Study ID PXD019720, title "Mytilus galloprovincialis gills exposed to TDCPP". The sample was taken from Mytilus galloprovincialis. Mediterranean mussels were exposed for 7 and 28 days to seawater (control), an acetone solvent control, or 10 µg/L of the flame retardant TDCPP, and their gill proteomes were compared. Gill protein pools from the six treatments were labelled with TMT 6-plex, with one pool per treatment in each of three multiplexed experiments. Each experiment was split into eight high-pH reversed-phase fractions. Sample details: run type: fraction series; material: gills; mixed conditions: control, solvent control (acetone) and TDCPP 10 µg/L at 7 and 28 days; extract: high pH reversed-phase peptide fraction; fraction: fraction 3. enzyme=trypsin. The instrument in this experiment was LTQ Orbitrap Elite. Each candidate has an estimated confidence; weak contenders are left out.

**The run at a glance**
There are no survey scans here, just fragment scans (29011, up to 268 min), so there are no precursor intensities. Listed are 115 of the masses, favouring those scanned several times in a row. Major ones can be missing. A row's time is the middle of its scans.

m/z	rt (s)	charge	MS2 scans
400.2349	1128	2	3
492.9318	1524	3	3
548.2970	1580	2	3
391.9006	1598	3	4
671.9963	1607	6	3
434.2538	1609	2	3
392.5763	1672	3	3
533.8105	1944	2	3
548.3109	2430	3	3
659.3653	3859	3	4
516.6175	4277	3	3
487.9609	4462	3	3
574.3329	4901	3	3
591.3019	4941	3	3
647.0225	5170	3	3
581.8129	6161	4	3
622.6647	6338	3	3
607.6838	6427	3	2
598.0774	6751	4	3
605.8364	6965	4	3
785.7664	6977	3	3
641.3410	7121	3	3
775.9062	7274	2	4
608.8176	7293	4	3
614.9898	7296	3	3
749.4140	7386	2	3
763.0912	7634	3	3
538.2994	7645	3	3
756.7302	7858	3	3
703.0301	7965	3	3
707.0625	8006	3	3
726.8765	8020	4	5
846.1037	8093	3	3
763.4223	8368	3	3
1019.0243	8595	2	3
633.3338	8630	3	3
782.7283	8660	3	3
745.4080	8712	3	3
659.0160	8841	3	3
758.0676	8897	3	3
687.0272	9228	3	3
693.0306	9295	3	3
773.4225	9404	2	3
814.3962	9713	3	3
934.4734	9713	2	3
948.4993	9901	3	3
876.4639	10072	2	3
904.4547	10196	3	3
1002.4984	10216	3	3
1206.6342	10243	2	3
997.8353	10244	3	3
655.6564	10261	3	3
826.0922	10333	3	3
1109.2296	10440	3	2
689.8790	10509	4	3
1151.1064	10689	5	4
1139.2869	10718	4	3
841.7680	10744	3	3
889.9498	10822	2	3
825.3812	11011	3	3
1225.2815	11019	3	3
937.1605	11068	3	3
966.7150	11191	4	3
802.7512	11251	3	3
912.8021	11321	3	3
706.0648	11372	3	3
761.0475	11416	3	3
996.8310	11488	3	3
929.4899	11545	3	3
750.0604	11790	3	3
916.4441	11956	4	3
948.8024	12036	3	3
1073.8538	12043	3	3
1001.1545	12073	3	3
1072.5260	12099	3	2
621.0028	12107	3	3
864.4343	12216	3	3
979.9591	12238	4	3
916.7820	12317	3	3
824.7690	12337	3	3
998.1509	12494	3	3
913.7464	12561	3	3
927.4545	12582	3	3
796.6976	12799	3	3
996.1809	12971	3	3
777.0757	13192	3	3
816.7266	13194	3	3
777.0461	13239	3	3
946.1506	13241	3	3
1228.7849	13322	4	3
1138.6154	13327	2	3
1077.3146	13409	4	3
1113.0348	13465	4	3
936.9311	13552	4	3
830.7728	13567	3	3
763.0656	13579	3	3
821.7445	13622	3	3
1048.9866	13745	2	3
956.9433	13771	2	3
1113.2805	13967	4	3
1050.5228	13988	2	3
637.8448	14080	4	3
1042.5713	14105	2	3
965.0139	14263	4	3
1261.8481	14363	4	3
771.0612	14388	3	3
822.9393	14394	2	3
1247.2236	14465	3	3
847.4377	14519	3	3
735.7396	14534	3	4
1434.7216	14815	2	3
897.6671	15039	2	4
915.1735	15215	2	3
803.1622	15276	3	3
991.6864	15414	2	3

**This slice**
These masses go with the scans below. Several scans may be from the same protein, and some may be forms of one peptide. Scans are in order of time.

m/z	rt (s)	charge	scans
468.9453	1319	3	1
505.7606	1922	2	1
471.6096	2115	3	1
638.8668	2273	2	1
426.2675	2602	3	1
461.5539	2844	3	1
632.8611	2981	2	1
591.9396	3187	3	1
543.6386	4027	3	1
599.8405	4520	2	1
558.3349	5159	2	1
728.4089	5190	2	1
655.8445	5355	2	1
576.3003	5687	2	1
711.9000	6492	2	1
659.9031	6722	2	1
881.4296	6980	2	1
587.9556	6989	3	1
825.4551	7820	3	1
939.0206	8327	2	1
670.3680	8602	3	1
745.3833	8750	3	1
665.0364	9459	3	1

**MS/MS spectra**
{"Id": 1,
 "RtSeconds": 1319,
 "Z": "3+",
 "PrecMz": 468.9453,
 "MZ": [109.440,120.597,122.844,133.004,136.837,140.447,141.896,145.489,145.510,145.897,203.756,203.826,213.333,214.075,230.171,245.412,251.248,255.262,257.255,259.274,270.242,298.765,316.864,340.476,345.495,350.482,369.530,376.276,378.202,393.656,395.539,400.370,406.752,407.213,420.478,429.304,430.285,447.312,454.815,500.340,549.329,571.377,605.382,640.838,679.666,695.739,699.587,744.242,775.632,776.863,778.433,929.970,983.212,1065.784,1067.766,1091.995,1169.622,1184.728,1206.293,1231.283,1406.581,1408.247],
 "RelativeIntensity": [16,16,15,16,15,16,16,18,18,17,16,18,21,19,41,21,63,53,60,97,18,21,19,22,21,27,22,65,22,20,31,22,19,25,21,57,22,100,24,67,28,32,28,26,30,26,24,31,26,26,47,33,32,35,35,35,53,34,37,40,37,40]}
Peak annotations: y2 = 447.312, b3 = 500.340, y1 = 376.276, b2 = 429.304, cleaved tag = 230.171, b4 = 571.377, y4 = 605.382, y2-NH3 = 430.285
Assignment: K[+229.1629]AAAGGDSAAK[+229.1629] - fairly confident
From: Uncharacterized protein (MGAL_10B073711, A0A8B6FF45)

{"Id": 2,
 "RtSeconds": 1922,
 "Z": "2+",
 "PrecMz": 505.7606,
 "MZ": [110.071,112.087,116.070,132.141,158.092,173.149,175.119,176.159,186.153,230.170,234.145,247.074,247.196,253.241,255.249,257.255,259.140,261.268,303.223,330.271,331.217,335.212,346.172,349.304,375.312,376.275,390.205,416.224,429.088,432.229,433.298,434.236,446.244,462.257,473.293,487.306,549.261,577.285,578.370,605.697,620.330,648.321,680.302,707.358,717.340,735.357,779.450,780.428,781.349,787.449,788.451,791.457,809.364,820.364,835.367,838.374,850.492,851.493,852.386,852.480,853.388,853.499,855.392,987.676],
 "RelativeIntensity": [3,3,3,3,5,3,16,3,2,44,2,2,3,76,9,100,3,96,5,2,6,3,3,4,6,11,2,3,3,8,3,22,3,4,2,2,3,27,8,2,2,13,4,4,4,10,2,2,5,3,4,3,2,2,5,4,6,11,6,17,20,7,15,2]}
Peak annotations: cleaved tag = 230.170, b3 = 577.285, y4 = 434.236, y1 = 175.119, b4 = 648.321, b5 = 735.357, b1 = 331.217, y1-NH3 = 158.092, a1 = 303.223, b2 = 462.257, a5 = 707.358, y6 = 680.302, b5-H2O = 717.340, y2-NH3 = 259.140, y4-H2O = 416.224, y5 = 549.261, Imm-R-NH3 = 112.087, y3-NH3 = 346.172, a4 = 620.330
Assignment: [+229.1629]-TMDASTR - confident
From: Omega-crystallin (MGAL_10B023521, A0A8B6GKQ4)

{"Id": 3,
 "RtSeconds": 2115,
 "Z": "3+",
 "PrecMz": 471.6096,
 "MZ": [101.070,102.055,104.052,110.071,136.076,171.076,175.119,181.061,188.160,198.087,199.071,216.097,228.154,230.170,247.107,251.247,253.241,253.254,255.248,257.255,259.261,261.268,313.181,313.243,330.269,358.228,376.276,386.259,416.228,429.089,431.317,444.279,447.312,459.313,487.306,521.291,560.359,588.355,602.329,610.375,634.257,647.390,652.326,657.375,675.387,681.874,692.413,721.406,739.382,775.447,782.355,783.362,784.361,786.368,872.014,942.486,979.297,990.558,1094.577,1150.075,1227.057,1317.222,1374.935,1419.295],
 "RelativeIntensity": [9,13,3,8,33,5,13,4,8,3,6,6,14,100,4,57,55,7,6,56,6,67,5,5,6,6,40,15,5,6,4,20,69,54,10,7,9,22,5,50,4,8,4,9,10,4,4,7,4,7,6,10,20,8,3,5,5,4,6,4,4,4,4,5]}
Peak annotations: cleaved tag = 230.170, y2 = 447.312, b2 = 459.313, y3 = 610.375, y1 = 376.276, Imm-Y = 136.076, b3 = 588.355, Imm-E = 102.055, b4 = 675.387, a3 = 560.359, b4-H2O = 657.375, Imm-Q = 101.070, a4 = 647.390, y4-NH3 = 721.406, a2 = 431.317
Assignment: TK[+229.1629]ESQYAK[+229.1629] - confident
From: Dolichyl-diphosphooligosaccharide--protein glycosyltransferase subunit 2 (MGAL_10B046486, A0A8B6DX16)

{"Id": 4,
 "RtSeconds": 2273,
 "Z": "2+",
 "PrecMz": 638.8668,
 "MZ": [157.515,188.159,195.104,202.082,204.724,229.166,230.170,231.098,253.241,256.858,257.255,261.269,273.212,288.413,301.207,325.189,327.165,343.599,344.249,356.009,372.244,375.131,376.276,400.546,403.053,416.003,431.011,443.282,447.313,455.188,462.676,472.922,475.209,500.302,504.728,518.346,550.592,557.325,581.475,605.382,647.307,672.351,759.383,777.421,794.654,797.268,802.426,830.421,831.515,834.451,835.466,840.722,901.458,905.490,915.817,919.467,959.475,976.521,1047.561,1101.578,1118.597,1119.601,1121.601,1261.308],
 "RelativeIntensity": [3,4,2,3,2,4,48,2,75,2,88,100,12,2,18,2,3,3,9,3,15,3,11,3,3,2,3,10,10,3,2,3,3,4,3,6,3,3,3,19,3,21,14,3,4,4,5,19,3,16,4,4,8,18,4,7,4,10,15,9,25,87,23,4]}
Compared with scan 1, this peptide measures about 128.10 Da lighter. Shared peaks include that scan's y1, y2 and y4. Shifted by that mass: that scan's b2 to 301.207 (b1 here), b3 to 372.244 (b2 here), b4 to 443.282 (b3 here).
Peak annotations: cleaved tag = 230.170, b6 = 672.351, y4 = 605.382, b8 = 830.421, y8 = 905.490, b1 = 301.207, y7 = 834.451, b2 = 372.244, b7 = 759.383, a1 = 273.212, y1 = 376.276, y9 = 976.521, y2 = 447.313, b3 = 443.282, a2 = 344.249, b9 = 901.458, y3 = 518.346, a8 = 802.426, b4 = 500.302, b5 = 557.325
Assignment: [+229.1629]-AAAGGDSAAK[+229.1629] - confident
From: Uncharacterized protein (MGAL_10B073711, A0A8B6FF45)

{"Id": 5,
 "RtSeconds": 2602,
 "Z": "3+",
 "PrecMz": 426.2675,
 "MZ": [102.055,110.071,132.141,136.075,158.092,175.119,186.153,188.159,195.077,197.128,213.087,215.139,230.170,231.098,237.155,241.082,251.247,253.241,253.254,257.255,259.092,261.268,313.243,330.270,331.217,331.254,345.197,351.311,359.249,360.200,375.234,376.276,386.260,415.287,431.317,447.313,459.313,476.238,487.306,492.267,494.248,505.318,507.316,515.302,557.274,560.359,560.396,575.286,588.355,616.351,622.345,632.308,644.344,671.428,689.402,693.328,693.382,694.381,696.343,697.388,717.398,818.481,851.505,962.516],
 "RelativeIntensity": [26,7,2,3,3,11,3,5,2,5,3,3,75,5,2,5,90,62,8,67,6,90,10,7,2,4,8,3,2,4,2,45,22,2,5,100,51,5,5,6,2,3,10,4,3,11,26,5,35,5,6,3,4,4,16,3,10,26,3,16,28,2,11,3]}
Peak annotations: y2 = 447.313, cleaved tag = 230.170, b2 = 459.313, y1 = 376.276, b3 = 588.355, b4 = 717.398, Imm-E = 102.055, y3 = 560.396, a4 = 689.402, a3 = 560.359, a2 = 431.317, int(K[+229.1629]EE) = 616.351, y4-H2O = 671.428, y5 = 818.481, y1-NH3 = 359.249
Assignment: TK[+229.1629]EEIAK[+229.1629] - confident
From: VWFA domain-containing protein (MGAL_10B003084, A0A8B6ELM7)

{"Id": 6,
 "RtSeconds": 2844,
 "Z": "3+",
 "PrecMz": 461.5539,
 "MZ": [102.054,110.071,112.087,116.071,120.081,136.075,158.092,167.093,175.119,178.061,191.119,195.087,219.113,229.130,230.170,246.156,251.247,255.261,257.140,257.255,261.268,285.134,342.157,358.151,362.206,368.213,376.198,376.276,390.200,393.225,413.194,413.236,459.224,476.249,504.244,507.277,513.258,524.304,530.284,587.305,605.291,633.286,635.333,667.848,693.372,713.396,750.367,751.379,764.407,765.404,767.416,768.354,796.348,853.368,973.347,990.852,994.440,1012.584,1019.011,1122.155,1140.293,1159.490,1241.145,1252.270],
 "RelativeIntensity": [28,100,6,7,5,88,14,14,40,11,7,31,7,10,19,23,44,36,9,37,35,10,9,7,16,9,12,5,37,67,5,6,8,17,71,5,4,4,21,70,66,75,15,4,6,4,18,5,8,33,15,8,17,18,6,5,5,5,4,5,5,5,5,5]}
Peak annotations: Imm-H = 110.071, Imm-Y = 136.075, b3 = 633.286, b2 = 504.244, y5 = 587.305, y3 = 393.225, a3 = 605.291, y1 = 175.119, b1 = 390.200, int(GH) = 195.087, Imm-E = 102.054, y2 = 246.156, y4 = 530.284, cleaved tag = 230.170, b5 = 853.368, y6 = 750.367, a2 = 476.249, b4 = 796.348, a1 = 362.206, y1-NH3 = 158.092, int(GH-CO) = 167.093, y3-NH3 = 376.198, y2-NH3 = 229.130, int(HF) = 285.134, int(GHF) = 342.157, int(HF-CO) = 257.140, a4 = 768.354, int(YGH) = 358.151, int(FA-CO) = 191.119, int(FA) = 219.113, Imm-R-NH3 = 112.087, Imm-F = 120.081, int(GHFA) = 413.194, y4-NH3 = 513.258
Assignment: [+229.1629]-C[+57.0215]NEYGHFAR - confident
From: Cellular nucleic acid-binding protein (MGAL_10B003447, A0A8B6EM47)

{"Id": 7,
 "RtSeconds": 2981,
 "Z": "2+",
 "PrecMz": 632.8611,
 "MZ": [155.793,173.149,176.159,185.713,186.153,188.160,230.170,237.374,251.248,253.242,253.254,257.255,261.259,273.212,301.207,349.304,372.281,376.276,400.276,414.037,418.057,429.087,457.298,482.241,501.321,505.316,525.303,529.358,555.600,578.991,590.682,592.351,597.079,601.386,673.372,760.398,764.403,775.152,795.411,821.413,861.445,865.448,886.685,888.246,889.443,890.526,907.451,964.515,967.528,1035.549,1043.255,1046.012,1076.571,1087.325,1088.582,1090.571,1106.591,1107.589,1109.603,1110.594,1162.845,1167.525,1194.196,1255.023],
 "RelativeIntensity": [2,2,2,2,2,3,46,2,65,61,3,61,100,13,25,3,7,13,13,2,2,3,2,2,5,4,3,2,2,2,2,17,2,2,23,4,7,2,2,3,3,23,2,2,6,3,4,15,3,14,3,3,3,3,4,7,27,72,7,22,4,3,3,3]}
Peak annotations: cleaved tag = 230.170, b1 = 301.207, b5 = 673.372, y6 = 865.448, y3 = 592.351, y7 = 964.515, y1 = 376.276, b2 = 400.276, a1 = 273.212, a2 = 372.281, y5 = 764.403, b7 = 889.443, b3 = 501.321, b6 = 760.398, y2 = 505.316
Assignment: [+229.1629]-AVTGDSEK[+229.1629] - confident
From: Uncharacterized protein (MGAL_10B052215, A0A8B6CHD2)

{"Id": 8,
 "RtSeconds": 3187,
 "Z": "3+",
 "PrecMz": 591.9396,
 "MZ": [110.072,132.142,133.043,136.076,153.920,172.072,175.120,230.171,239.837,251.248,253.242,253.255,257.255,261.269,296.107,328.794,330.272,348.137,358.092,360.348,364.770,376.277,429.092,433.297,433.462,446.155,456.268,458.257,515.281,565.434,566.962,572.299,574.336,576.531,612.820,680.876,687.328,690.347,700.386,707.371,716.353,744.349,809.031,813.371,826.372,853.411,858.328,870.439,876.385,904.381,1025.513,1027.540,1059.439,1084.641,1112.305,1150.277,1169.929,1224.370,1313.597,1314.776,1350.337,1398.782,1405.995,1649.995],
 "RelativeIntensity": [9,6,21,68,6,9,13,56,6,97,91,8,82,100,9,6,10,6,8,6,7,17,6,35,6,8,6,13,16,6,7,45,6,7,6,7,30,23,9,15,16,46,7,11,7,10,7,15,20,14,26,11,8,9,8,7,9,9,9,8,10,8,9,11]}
Peak annotations: Imm-Y = 136.076, cleaved tag = 230.171, b8 = 744.349, b6 = 572.299, y2 = 433.297, b7 = 687.328, y4-NH3 = 690.347, Imm-C(cam) = 133.043, a9 = 876.385, y1 = 376.277, b5 = 515.281, a8 = 716.353, y4 = 707.371, y5 = 870.439, b9 = 904.381, b4 = 458.257, y5-NH3 = 853.411, int(GGG) = 172.072
Assignment: [+229.1629]-GGGGGGDGC[+57.0215]YNC[+57.0215]GK[+229.1629] - confident
From: Cellular nucleic acid-binding protein (MGAL_10B003447, A0A8B6EM47)

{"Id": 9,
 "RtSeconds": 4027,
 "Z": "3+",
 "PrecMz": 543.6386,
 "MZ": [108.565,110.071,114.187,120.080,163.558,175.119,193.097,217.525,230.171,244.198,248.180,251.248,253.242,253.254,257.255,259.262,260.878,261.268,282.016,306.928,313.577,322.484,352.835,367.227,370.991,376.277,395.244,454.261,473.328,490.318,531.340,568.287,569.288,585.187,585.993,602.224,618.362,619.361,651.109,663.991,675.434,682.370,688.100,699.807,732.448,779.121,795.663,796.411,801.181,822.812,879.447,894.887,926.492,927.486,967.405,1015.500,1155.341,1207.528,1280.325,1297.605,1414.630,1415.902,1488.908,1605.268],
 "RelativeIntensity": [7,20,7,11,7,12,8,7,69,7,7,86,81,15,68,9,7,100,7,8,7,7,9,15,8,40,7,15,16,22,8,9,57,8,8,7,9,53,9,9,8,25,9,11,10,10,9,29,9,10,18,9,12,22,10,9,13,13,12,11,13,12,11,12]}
Peak annotations: cleaved tag = 230.171, b3 = 569.288, y3 = 619.361, y1 = 376.277, b5 = 796.411, b4 = 682.370, y2 = 490.318, Imm-H = 110.071, b6-H2O = 879.447, b1 = 367.227, b2 = 454.261, y4 = 732.448
Assignment: [+229.1629]-HSDLNTIENK[+229.1629] - confident
From: ZMYND11 (MGAL_10B028876, A0A8B6BFZ3)

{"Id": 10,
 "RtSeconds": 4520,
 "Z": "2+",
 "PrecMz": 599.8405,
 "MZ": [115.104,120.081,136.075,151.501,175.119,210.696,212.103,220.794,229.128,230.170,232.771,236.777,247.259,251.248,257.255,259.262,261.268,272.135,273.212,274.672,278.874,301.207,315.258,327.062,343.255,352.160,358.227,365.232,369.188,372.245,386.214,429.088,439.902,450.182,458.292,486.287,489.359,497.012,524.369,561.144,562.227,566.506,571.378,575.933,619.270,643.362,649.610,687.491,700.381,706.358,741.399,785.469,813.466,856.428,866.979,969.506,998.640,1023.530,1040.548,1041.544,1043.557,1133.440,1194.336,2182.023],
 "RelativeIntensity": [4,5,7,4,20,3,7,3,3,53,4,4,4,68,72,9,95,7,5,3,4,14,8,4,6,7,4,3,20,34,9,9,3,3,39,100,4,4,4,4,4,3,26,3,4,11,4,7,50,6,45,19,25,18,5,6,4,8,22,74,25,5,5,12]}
Peak annotations: cleaved tag = 230.170, b5 = 700.381, y7 = 741.399, b6 = 813.466, y1 = 175.119, y3-NH3 = 369.188, a6 = 785.469, y8 = 856.428, b4 = 643.362, y3 = 386.214, a1 = 315.258, y2-NH3 = 272.135, b1 = 343.255
Assignment: [+229.1629]-IDGQGLPNR - fairly confident
From: Heparan sulfate proteoglycan 2 (Perlecan) (MGAL_10B011369, A0A8B6D4G6)

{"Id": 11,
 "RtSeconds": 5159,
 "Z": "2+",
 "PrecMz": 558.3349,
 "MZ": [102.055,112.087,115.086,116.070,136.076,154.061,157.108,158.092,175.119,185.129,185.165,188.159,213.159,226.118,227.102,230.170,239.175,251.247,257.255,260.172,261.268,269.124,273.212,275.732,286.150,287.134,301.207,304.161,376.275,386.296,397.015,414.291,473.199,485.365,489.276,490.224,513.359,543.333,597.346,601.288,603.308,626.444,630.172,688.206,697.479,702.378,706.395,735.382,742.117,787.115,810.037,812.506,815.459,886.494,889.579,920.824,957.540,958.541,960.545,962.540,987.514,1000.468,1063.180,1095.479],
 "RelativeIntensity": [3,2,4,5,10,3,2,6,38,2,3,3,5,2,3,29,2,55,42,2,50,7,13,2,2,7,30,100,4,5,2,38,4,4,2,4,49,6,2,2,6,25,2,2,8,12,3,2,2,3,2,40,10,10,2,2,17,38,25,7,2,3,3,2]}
Peak annotations: y2 = 304.161, b3 = 513.359, b6 = 812.506, y1 = 175.119, b2 = 414.291, b1 = 301.207, cleaved tag = 230.170, b4 = 626.444, a1 = 273.212, y6 = 702.378, y7 = 815.459, b5 = 697.479, y2-NH3 = 287.134, y5 = 603.308, y1-NH3 = 158.092, a2 = 386.296, int(IV) = 213.159, y4 = 490.224, a3 = 485.365, y4-NH3 = 473.199, int(IV-CO) = 185.165, Imm-E = 102.055, y2-H2O = 286.150, int(IA) = 185.129, Imm-R-NH3 = 112.087, y1-H2O = 157.108
Assignment: [+229.1629]-AIVIADER - confident
From: Splicing factor, proline- and glutamine-rich (MGAL_10B093700, A0A8B6G424)

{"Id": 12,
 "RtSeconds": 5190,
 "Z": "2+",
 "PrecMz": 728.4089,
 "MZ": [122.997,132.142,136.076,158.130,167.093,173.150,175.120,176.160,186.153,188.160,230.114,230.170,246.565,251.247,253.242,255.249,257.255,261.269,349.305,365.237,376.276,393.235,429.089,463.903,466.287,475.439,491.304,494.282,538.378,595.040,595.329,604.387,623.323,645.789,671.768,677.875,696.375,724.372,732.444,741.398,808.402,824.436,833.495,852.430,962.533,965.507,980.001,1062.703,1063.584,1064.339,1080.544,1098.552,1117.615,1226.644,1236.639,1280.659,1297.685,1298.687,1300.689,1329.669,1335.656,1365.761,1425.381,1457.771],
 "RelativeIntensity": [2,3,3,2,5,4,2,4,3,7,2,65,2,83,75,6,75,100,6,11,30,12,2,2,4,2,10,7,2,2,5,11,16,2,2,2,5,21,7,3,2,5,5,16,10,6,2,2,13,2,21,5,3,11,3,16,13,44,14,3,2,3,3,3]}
Peak annotations: cleaved tag = 230.170, y1 = 376.276, b4 = 724.372, b7 = 1080.544, b3 = 623.323, b5 = 852.430, y7 = 1063.584, b1 = 393.235, y3 = 604.387, a1 = 365.237, y2 = 491.304, y6 = 962.533, y4 = 732.444, b2 = 494.282, b6 = 965.507, a4 = 696.375, y5 = 833.495, a5 = 824.436, a3 = 595.329, a2 = 466.287, Imm-Y = 136.076
Assignment: [+229.1629]-YTETQLDK[+229.1629] - confident
From: Uncharacterized protein (MGAL_10B052215, A0A8B6CHD2)

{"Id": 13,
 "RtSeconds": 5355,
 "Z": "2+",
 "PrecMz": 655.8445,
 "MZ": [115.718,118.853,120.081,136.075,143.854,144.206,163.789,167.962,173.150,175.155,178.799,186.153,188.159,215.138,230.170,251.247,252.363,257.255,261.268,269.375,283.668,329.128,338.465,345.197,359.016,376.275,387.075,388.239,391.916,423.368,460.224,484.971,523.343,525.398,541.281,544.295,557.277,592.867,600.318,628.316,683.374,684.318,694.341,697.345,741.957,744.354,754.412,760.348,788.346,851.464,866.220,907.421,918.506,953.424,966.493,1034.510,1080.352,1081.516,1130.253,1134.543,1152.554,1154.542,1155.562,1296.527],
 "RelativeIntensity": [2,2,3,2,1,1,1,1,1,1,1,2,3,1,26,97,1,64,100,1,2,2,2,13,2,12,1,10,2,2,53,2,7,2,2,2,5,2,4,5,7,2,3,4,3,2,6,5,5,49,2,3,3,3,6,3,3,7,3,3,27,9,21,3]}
Peak annotations: b2 = 460.224, y5 = 851.464, cleaved tag = 230.170, b1 = 345.197, y1 = 376.275, y2 = 523.343, y3 = 683.374, y4 = 754.412, y6 = 966.493, b5 = 788.346, b4 = 628.316, b3 = 557.277, a5 = 760.348, a4 = 600.318, Imm-F = 120.081, int(PAC[+57.0215]) = 329.128
Assignment: [+229.1629]-DDPAC[+57.0215]FK[+229.1629] - confident
From: VWFA domain-containing protein (MGAL_10B003084, A0A8B6ELM7)

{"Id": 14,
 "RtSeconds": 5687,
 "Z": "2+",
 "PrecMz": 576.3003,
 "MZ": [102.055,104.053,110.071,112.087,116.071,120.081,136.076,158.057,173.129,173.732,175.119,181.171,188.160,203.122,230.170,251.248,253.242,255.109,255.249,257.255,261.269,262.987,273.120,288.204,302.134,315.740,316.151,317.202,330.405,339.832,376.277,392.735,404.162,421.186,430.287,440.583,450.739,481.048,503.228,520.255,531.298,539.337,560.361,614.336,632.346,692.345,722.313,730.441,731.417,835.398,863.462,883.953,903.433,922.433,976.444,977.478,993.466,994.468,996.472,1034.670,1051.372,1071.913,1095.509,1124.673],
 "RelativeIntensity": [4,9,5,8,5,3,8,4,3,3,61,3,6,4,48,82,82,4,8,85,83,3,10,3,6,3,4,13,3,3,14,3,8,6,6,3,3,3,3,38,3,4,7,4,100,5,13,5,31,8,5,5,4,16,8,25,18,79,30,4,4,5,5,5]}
Peak annotations: b4 = 632.346, y1 = 175.119, cleaved tag = 230.170, y4 = 520.255, b5 = 731.417, b7 = 977.478, b1 = 317.202, y6 = 722.313, y2-NH3 = 273.120, Imm-M = 104.053, y7 = 835.398, y3-NH3 = 404.162, Imm-R-NH3 = 112.087, y3 = 421.186, b2 = 430.287, int(SDV) = 302.134, int(ISD) = 316.151, b4-H2O = 614.336, y4-NH3 = 503.228
Assignment: [+229.1629]-SISDVMDR - fairly confident
From: Phosducin domain-containing protein (MGAL_10B037432, A0A8B6CPT8)

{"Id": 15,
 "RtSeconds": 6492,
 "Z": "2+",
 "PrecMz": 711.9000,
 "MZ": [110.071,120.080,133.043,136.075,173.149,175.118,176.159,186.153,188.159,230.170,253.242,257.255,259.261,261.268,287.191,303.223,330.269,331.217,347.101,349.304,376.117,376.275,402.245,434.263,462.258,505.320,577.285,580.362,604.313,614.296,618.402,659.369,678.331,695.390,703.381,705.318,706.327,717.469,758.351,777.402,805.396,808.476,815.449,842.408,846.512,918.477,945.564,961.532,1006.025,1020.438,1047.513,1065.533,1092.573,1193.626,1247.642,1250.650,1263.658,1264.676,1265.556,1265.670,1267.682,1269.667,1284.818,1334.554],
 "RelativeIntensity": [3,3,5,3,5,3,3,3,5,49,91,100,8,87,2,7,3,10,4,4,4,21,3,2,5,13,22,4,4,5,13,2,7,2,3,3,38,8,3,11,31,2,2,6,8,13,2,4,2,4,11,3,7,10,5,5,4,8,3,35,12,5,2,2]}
Peak annotations: cleaved tag = 230.170, b4 = 706.327, b5 = 805.396, b3 = 577.285, y1 = 376.275, b6 = 918.477, y2 = 505.320, y3 = 618.402, a5 = 777.402, b7 = 1047.513, b1 = 331.217, y4 = 717.469, y5 = 846.512, a1 = 303.223, y7 = 1092.573, a4 = 678.331, b2 = 462.258, int(MDE) = 376.117, y6 = 961.532, precursor-NH3^2 = 703.381, a2 = 434.263
Assignment: [+229.1629]-TMDEVIEK[+229.1629] - confident
From: Omega-crystallin (MGAL_10B023521, A0A8B6GKQ4)

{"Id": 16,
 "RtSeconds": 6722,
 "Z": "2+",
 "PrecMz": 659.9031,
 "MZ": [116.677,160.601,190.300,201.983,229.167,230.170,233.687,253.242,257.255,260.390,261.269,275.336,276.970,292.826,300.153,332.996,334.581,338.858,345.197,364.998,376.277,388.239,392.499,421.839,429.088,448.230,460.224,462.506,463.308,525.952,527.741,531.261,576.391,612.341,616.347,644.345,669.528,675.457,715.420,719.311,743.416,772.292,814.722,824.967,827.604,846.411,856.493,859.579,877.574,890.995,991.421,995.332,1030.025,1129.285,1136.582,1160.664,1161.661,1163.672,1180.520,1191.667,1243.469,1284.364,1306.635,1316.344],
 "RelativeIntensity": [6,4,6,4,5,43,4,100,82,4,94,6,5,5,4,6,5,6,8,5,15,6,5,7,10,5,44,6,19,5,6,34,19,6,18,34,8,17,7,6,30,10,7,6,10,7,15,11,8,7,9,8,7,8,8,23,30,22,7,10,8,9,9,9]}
Peak annotations: b2 = 460.224, cleaved tag = 230.170, b4 = 644.345, b3 = 531.261, b5 = 743.416, y3 = 576.391, y2 = 463.308, a4 = 616.347, y4 = 675.457, b6 = 856.493, y1 = 376.277, y6 = 859.579, b1 = 345.197, a5 = 715.420, int(DAI) = 300.153
Assignment: [+229.1629]-DDAIVLSK[+229.1629] - confident
From: Dolichyl-diphosphooligosaccharide--protein glycosyltransferase subunit 2 (MGAL_10B046486, A0A8B6DX16)

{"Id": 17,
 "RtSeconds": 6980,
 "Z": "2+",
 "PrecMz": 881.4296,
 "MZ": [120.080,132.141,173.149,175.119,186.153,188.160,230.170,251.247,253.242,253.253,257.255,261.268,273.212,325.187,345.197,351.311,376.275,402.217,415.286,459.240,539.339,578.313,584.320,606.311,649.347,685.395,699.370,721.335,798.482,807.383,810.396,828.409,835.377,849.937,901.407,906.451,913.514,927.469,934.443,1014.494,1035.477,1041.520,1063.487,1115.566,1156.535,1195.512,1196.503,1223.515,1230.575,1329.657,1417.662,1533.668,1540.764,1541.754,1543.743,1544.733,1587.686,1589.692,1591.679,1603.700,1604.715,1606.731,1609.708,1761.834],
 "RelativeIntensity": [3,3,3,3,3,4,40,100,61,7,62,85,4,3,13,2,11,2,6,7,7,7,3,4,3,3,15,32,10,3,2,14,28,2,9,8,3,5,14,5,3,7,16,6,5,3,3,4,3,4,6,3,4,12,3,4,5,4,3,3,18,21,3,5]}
Peak annotations: cleaved tag = 230.170, b5 = 721.335, b6 = 835.377, b8 = 1063.487, y3 = 699.370, b7 = 934.443, y4 = 828.409, b1 = 345.197, y1 = 376.275, a7 = 906.451, y6 = 1041.520, y2 = 539.339, b3 = 459.240, a4 = 578.313, y10 = 1417.662, y7 = 1156.535, y5 = 927.469, b4 = 606.311, b9 = 1223.515, a6 = 807.383, Imm-F = 120.080, y4-H2O = 810.396, b2 = 402.217
Assignment: [+229.1629]-DGGFDNVEC[+57.0215]YK[+229.1629] - confident
From: Cellular nucleic acid-binding protein (MGAL_10B003447, A0A8B6EM47)

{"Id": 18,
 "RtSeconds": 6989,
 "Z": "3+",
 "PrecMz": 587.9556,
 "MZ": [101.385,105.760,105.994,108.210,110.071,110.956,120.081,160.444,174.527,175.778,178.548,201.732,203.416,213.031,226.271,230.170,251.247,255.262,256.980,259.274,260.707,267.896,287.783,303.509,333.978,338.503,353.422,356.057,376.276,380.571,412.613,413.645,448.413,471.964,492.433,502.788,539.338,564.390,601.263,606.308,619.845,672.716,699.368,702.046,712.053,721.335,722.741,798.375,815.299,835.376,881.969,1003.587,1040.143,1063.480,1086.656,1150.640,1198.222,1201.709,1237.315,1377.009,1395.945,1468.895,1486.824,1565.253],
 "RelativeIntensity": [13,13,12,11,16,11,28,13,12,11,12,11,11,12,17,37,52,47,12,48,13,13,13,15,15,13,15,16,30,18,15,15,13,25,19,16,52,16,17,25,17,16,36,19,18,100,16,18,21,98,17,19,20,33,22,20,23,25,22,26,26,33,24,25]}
Same neutral mass as scan 17, in a different charge state and at about the same time. The peaks in common include that scan's b4, b5, b6, b8, y1, y2 and y3.
Peak annotations: b5 = 721.335, b6 = 835.376, y2 = 539.338, cleaved tag = 230.170, y3 = 699.368, b8 = 1063.480, y1 = 376.276, Imm-F = 120.081, b4 = 606.308
Assignment: [+229.1629]-DGGFDNVEC[+57.0215]YK[+229.1629] - confident
From: Cellular nucleic acid-binding protein (MGAL_10B003447, A0A8B6EM47)

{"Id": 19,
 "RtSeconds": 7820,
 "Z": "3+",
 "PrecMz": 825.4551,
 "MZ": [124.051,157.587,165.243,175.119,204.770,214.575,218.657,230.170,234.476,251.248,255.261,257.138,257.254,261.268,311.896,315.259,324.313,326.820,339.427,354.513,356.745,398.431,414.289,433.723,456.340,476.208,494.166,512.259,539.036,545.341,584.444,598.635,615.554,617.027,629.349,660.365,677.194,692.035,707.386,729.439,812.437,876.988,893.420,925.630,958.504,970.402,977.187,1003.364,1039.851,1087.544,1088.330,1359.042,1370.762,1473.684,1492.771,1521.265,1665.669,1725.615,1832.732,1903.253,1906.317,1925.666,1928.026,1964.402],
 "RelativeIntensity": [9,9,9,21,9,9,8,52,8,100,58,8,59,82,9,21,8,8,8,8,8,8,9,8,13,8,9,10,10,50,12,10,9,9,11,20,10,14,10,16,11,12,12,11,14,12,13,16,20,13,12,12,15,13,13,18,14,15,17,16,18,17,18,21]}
Peak annotations: cleaved tag = 230.170, y5 = 545.341, y1 = 175.119, a1 = 315.259, y6 = 660.365, b5 = 729.439, b7 = 958.504, b2 = 456.340, b8 = 1087.544, y9-NH3^2 = 629.349
Assignment: [+229.1629]-IISGENDELK[+229.1629]EQN[+0.9840]GSLLR - leaning
From: CARD domain-containing protein (MGAL_10B080107, A0A8B6H7U0), if the peptide is right

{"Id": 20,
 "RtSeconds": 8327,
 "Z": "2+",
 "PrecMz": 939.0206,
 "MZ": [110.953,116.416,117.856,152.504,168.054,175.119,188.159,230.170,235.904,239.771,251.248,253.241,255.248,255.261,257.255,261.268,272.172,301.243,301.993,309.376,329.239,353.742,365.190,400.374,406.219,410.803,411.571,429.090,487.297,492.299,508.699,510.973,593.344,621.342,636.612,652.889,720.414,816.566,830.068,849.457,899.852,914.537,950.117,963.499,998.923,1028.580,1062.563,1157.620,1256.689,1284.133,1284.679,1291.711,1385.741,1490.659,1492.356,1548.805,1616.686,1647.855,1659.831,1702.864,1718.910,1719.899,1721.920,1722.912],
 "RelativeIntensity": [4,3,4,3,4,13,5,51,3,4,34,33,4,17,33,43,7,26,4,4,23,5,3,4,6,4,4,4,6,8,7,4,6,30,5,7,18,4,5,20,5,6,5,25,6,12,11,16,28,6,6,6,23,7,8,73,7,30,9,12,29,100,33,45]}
Peak annotations: y13 = 1548.805, cleaved tag = 230.170, b3 = 621.342, y11 = 1256.689, a1 = 301.243, b6 = 963.499, b1 = 329.239, y12 = 1385.741, b5 = 849.457, b4 = 720.414, y10 = 1157.620, y1 = 175.119, y9 = 1028.580, b7 = 1062.563, b2 = 492.299, y4 = 487.297, y8 = 914.537, a3 = 593.344
Assignment: [+229.1629]-VYEVENVQSLQAIR - confident
From: VWFA domain-containing protein (MGAL_10B003084, A0A8B6ELM7)

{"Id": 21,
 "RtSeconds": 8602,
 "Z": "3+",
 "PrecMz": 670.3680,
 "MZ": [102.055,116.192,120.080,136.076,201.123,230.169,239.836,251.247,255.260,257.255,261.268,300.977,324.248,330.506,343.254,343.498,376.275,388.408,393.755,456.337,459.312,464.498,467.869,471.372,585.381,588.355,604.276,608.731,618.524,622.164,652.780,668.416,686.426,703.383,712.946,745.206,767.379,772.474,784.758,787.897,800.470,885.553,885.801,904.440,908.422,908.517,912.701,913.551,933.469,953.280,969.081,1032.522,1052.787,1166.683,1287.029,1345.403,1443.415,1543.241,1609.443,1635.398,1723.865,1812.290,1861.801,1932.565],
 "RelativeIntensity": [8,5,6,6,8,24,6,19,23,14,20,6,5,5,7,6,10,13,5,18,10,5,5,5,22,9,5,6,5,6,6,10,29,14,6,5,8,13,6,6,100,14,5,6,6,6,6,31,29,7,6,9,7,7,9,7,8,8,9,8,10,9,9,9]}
Peak annotations: b5 = 800.470, b6 = 913.551, y6-CH4SO = 933.469, b4 = 686.426, cleaved tag = 230.169, b3 = 585.381, b2 = 456.337, a6 = 885.553, y4-CH4SO = 703.383, a5 = 772.474, y2-CH4SO = 459.312, b4-H2O = 668.416, y1 = 376.275, y3-CH4SO = 588.355, y4 = 767.379, Imm-E = 102.055, b1 = 343.254
Assignment: [+229.1629]-LLETNLVTEDEM[+15.9949]K[+229.1629] - confident
From: Pyruvate dehydrogenase E1 component subunit alpha (MGAL_10B090288, A0A8B6BVX9)

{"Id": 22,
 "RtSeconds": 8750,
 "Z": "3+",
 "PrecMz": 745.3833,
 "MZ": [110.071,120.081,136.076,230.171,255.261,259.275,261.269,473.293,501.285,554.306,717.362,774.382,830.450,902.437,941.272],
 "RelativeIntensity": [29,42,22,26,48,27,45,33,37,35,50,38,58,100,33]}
Peak annotations: b7 = 902.437, y6 = 830.450, b5 = 717.362, Imm-F = 120.081, b6 = 774.382, b3 = 501.285, y4 = 554.306, a3 = 473.293, Imm-H = 110.071, cleaved tag = 230.171, Imm-Y = 136.076
Assignment: [+229.1629]-DGVSEGQFQQVLYHELR - fairly confident
From: Protein argonaute-1 (A0A140H128)

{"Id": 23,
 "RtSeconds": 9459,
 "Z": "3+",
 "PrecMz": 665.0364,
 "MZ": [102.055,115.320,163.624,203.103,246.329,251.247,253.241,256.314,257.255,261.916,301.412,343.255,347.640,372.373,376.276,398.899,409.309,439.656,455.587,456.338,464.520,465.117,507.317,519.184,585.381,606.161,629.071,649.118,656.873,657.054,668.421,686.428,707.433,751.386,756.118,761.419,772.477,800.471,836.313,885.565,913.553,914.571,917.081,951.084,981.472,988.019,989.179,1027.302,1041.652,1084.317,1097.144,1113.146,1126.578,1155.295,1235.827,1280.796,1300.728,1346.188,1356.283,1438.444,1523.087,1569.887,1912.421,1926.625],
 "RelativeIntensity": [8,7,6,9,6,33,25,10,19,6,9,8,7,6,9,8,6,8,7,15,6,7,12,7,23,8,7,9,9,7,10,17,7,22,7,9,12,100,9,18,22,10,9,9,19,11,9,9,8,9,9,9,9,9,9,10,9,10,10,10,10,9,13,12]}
Against scan 21, this peptide measures about 15.99 Da lighter. The peaks in common include that scan's b1, b2, b3, b4, b5, b6 and y1. Moved by the same mass: that scan's y4 to 751.386.
Peak annotations: b5 = 800.471, b3 = 585.381, b6 = 913.553, y4 = 751.386, y6 = 981.472, a6 = 885.565, b4 = 686.428, b2 = 456.338, a5 = 772.477, y2 = 507.317, b4-H2O = 668.421, y1 = 376.276, Imm-E = 102.055, b1 = 343.255
Assignment: [+229.1629]-LLETNLVTEDEMK[+229.1629] - confident
From: Pyruvate dehydrogenase E1 component subunit alpha (MGAL_10B090288, A0A8B6BVX9)

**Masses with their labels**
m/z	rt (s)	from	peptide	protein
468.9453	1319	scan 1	K[+229.1629]AAAGGDSAAK[+229.1629]	Uncharacterized protein (A0A8B6FF45)
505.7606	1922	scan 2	[+229.1629]-TMDASTR	Omega-crystallin (A0A8B6GKQ4)
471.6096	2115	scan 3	TK[+229.1629]ESQYAK[+229.1629]	Dolichyl-diphosphooligosaccharide--protein glycosyltransferase subunit 2 (A0A8B6DX16)
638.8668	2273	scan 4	[+229.1629]-AAAGGDSAAK[+229.1629]	Uncharacterized protein (A0A8B6FF45)
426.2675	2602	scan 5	TK[+229.1629]EEIAK[+229.1629]	VWFA domain-containing protein (A0A8B6ELM7)
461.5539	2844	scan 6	[+229.1629]-C[+57.0215]NEYGHFAR	Cellular nucleic acid-binding protein (A0A8B6EM47)
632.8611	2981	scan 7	[+229.1629]-AVTGDSEK[+229.1629]	Uncharacterized protein (A0A8B6CHD2)
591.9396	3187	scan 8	[+229.1629]-GGGGGGDGC[+57.0215]YNC[+57.0215]GK[+229.1629]	Cellular nucleic acid-binding protein (A0A8B6EM47)
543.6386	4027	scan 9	[+229.1629]-HSDLNTIENK[+229.1629]	ZMYND11 (A0A8B6BFZ3)
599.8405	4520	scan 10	[+229.1629]-IDGQGLPNR	Heparan sulfate proteoglycan 2 (Perlecan) (A0A8B6D4G6)
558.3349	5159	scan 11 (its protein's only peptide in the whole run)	[+229.1629]-AIVIADER	Splicing factor, proline- and glutamine-rich (A0A8B6G424) (rests on one peptide)
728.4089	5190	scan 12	[+229.1629]-YTETQLDK[+229.1629]	Uncharacterized protein (A0A8B6CHD2)
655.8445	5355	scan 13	[+229.1629]-DDPAC[+57.0215]FK[+229.1629]	VWFA domain-containing protein (A0A8B6ELM7)
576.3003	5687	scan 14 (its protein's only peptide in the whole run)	[+229.1629]-SISDVMDR	Phosducin domain-containing protein (A0A8B6CPT8) (rests on one peptide)
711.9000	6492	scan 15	[+229.1629]-TMDEVIEK[+229.1629]	Omega-crystallin (A0A8B6GKQ4)
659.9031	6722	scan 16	[+229.1629]-DDAIVLSK[+229.1629]	Dolichyl-diphosphooligosaccharide--protein glycosyltransferase subunit 2 (A0A8B6DX16)
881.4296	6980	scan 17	[+229.1629]-DGGFDNVEC[+57.0215]YK[+229.1629]	Cellular nucleic acid-binding protein (A0A8B6EM47)
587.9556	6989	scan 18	[+229.1629]-DGGFDNVEC[+57.0215]YK[+229.1629]	Cellular nucleic acid-binding protein (A0A8B6EM47)
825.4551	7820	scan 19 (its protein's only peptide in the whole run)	[+229.1629]-IISGENDELK[+229.1629]EQN[+0.9840]GSLLR (uncertain)	CARD domain-containing protein (A0A8B6H7U0), if the peptide is right (rests on one peptide)
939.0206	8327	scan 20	[+229.1629]-VYEVENVQSLQAIR	VWFA domain-containing protein (A0A8B6ELM7)
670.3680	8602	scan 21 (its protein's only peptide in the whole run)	[+229.1629]-LLETNLVTEDEM[+15.9949]K[+229.1629]	Pyruvate dehydrogenase E1 component subunit alpha (A0A8B6BVX9) (rests on one peptide)
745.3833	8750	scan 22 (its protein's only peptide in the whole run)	[+229.1629]-DGVSEGQFQQVLYHELR	Protein argonaute-1 (A0A140H128) (rests on one peptide)
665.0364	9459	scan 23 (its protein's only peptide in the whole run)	[+229.1629]-LLETNLVTEDEMK[+229.1629]	Pyruvate dehydrogenase E1 component subunit alpha (A0A8B6BVX9) (rests on one peptide)

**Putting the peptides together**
- Scans 1 and 4: 2 peptides of Uncharacterized protein (MGAL_10B073711, A0A8B6FF45). These scans cover residues 56-66 of its 100 residues.
- Scans 2 and 15: 2 peptides of Omega-crystallin (MGAL_10B023521, A0A8B6GKQ4). These scans cover residues 73-79 and 407-414 of its 540 residues.
- Scans 3 and 16: 2 peptides of Dolichyl-diphosphooligosaccharide--protein glycosyltransferase subunit 2 (MGAL_10B046486, A0A8B6DX16). These scans cover residues 311-318 and 514-521 of its 652 residues.
- Scans 5, 13 and 20: 3 peptides of VWFA domain-containing protein (MGAL_10B003084, A0A8B6ELM7). These scans cover residues 220-226, 290-296 and 391-404 of its 599 residues.
- Scans 6, 8, 17 and 18: 3 peptides of Cellular nucleic acid-binding protein (MGAL_10B003447, A0A8B6EM47). These scans cover residues 113-126, 183-193 and 222-230 of its 234 residues.
- Scans 7 and 12: 2 peptides of Uncharacterized protein (MGAL_10B052215, A0A8B6CHD2). These scans cover residues 134-141 and 307-314 of its 391 residues.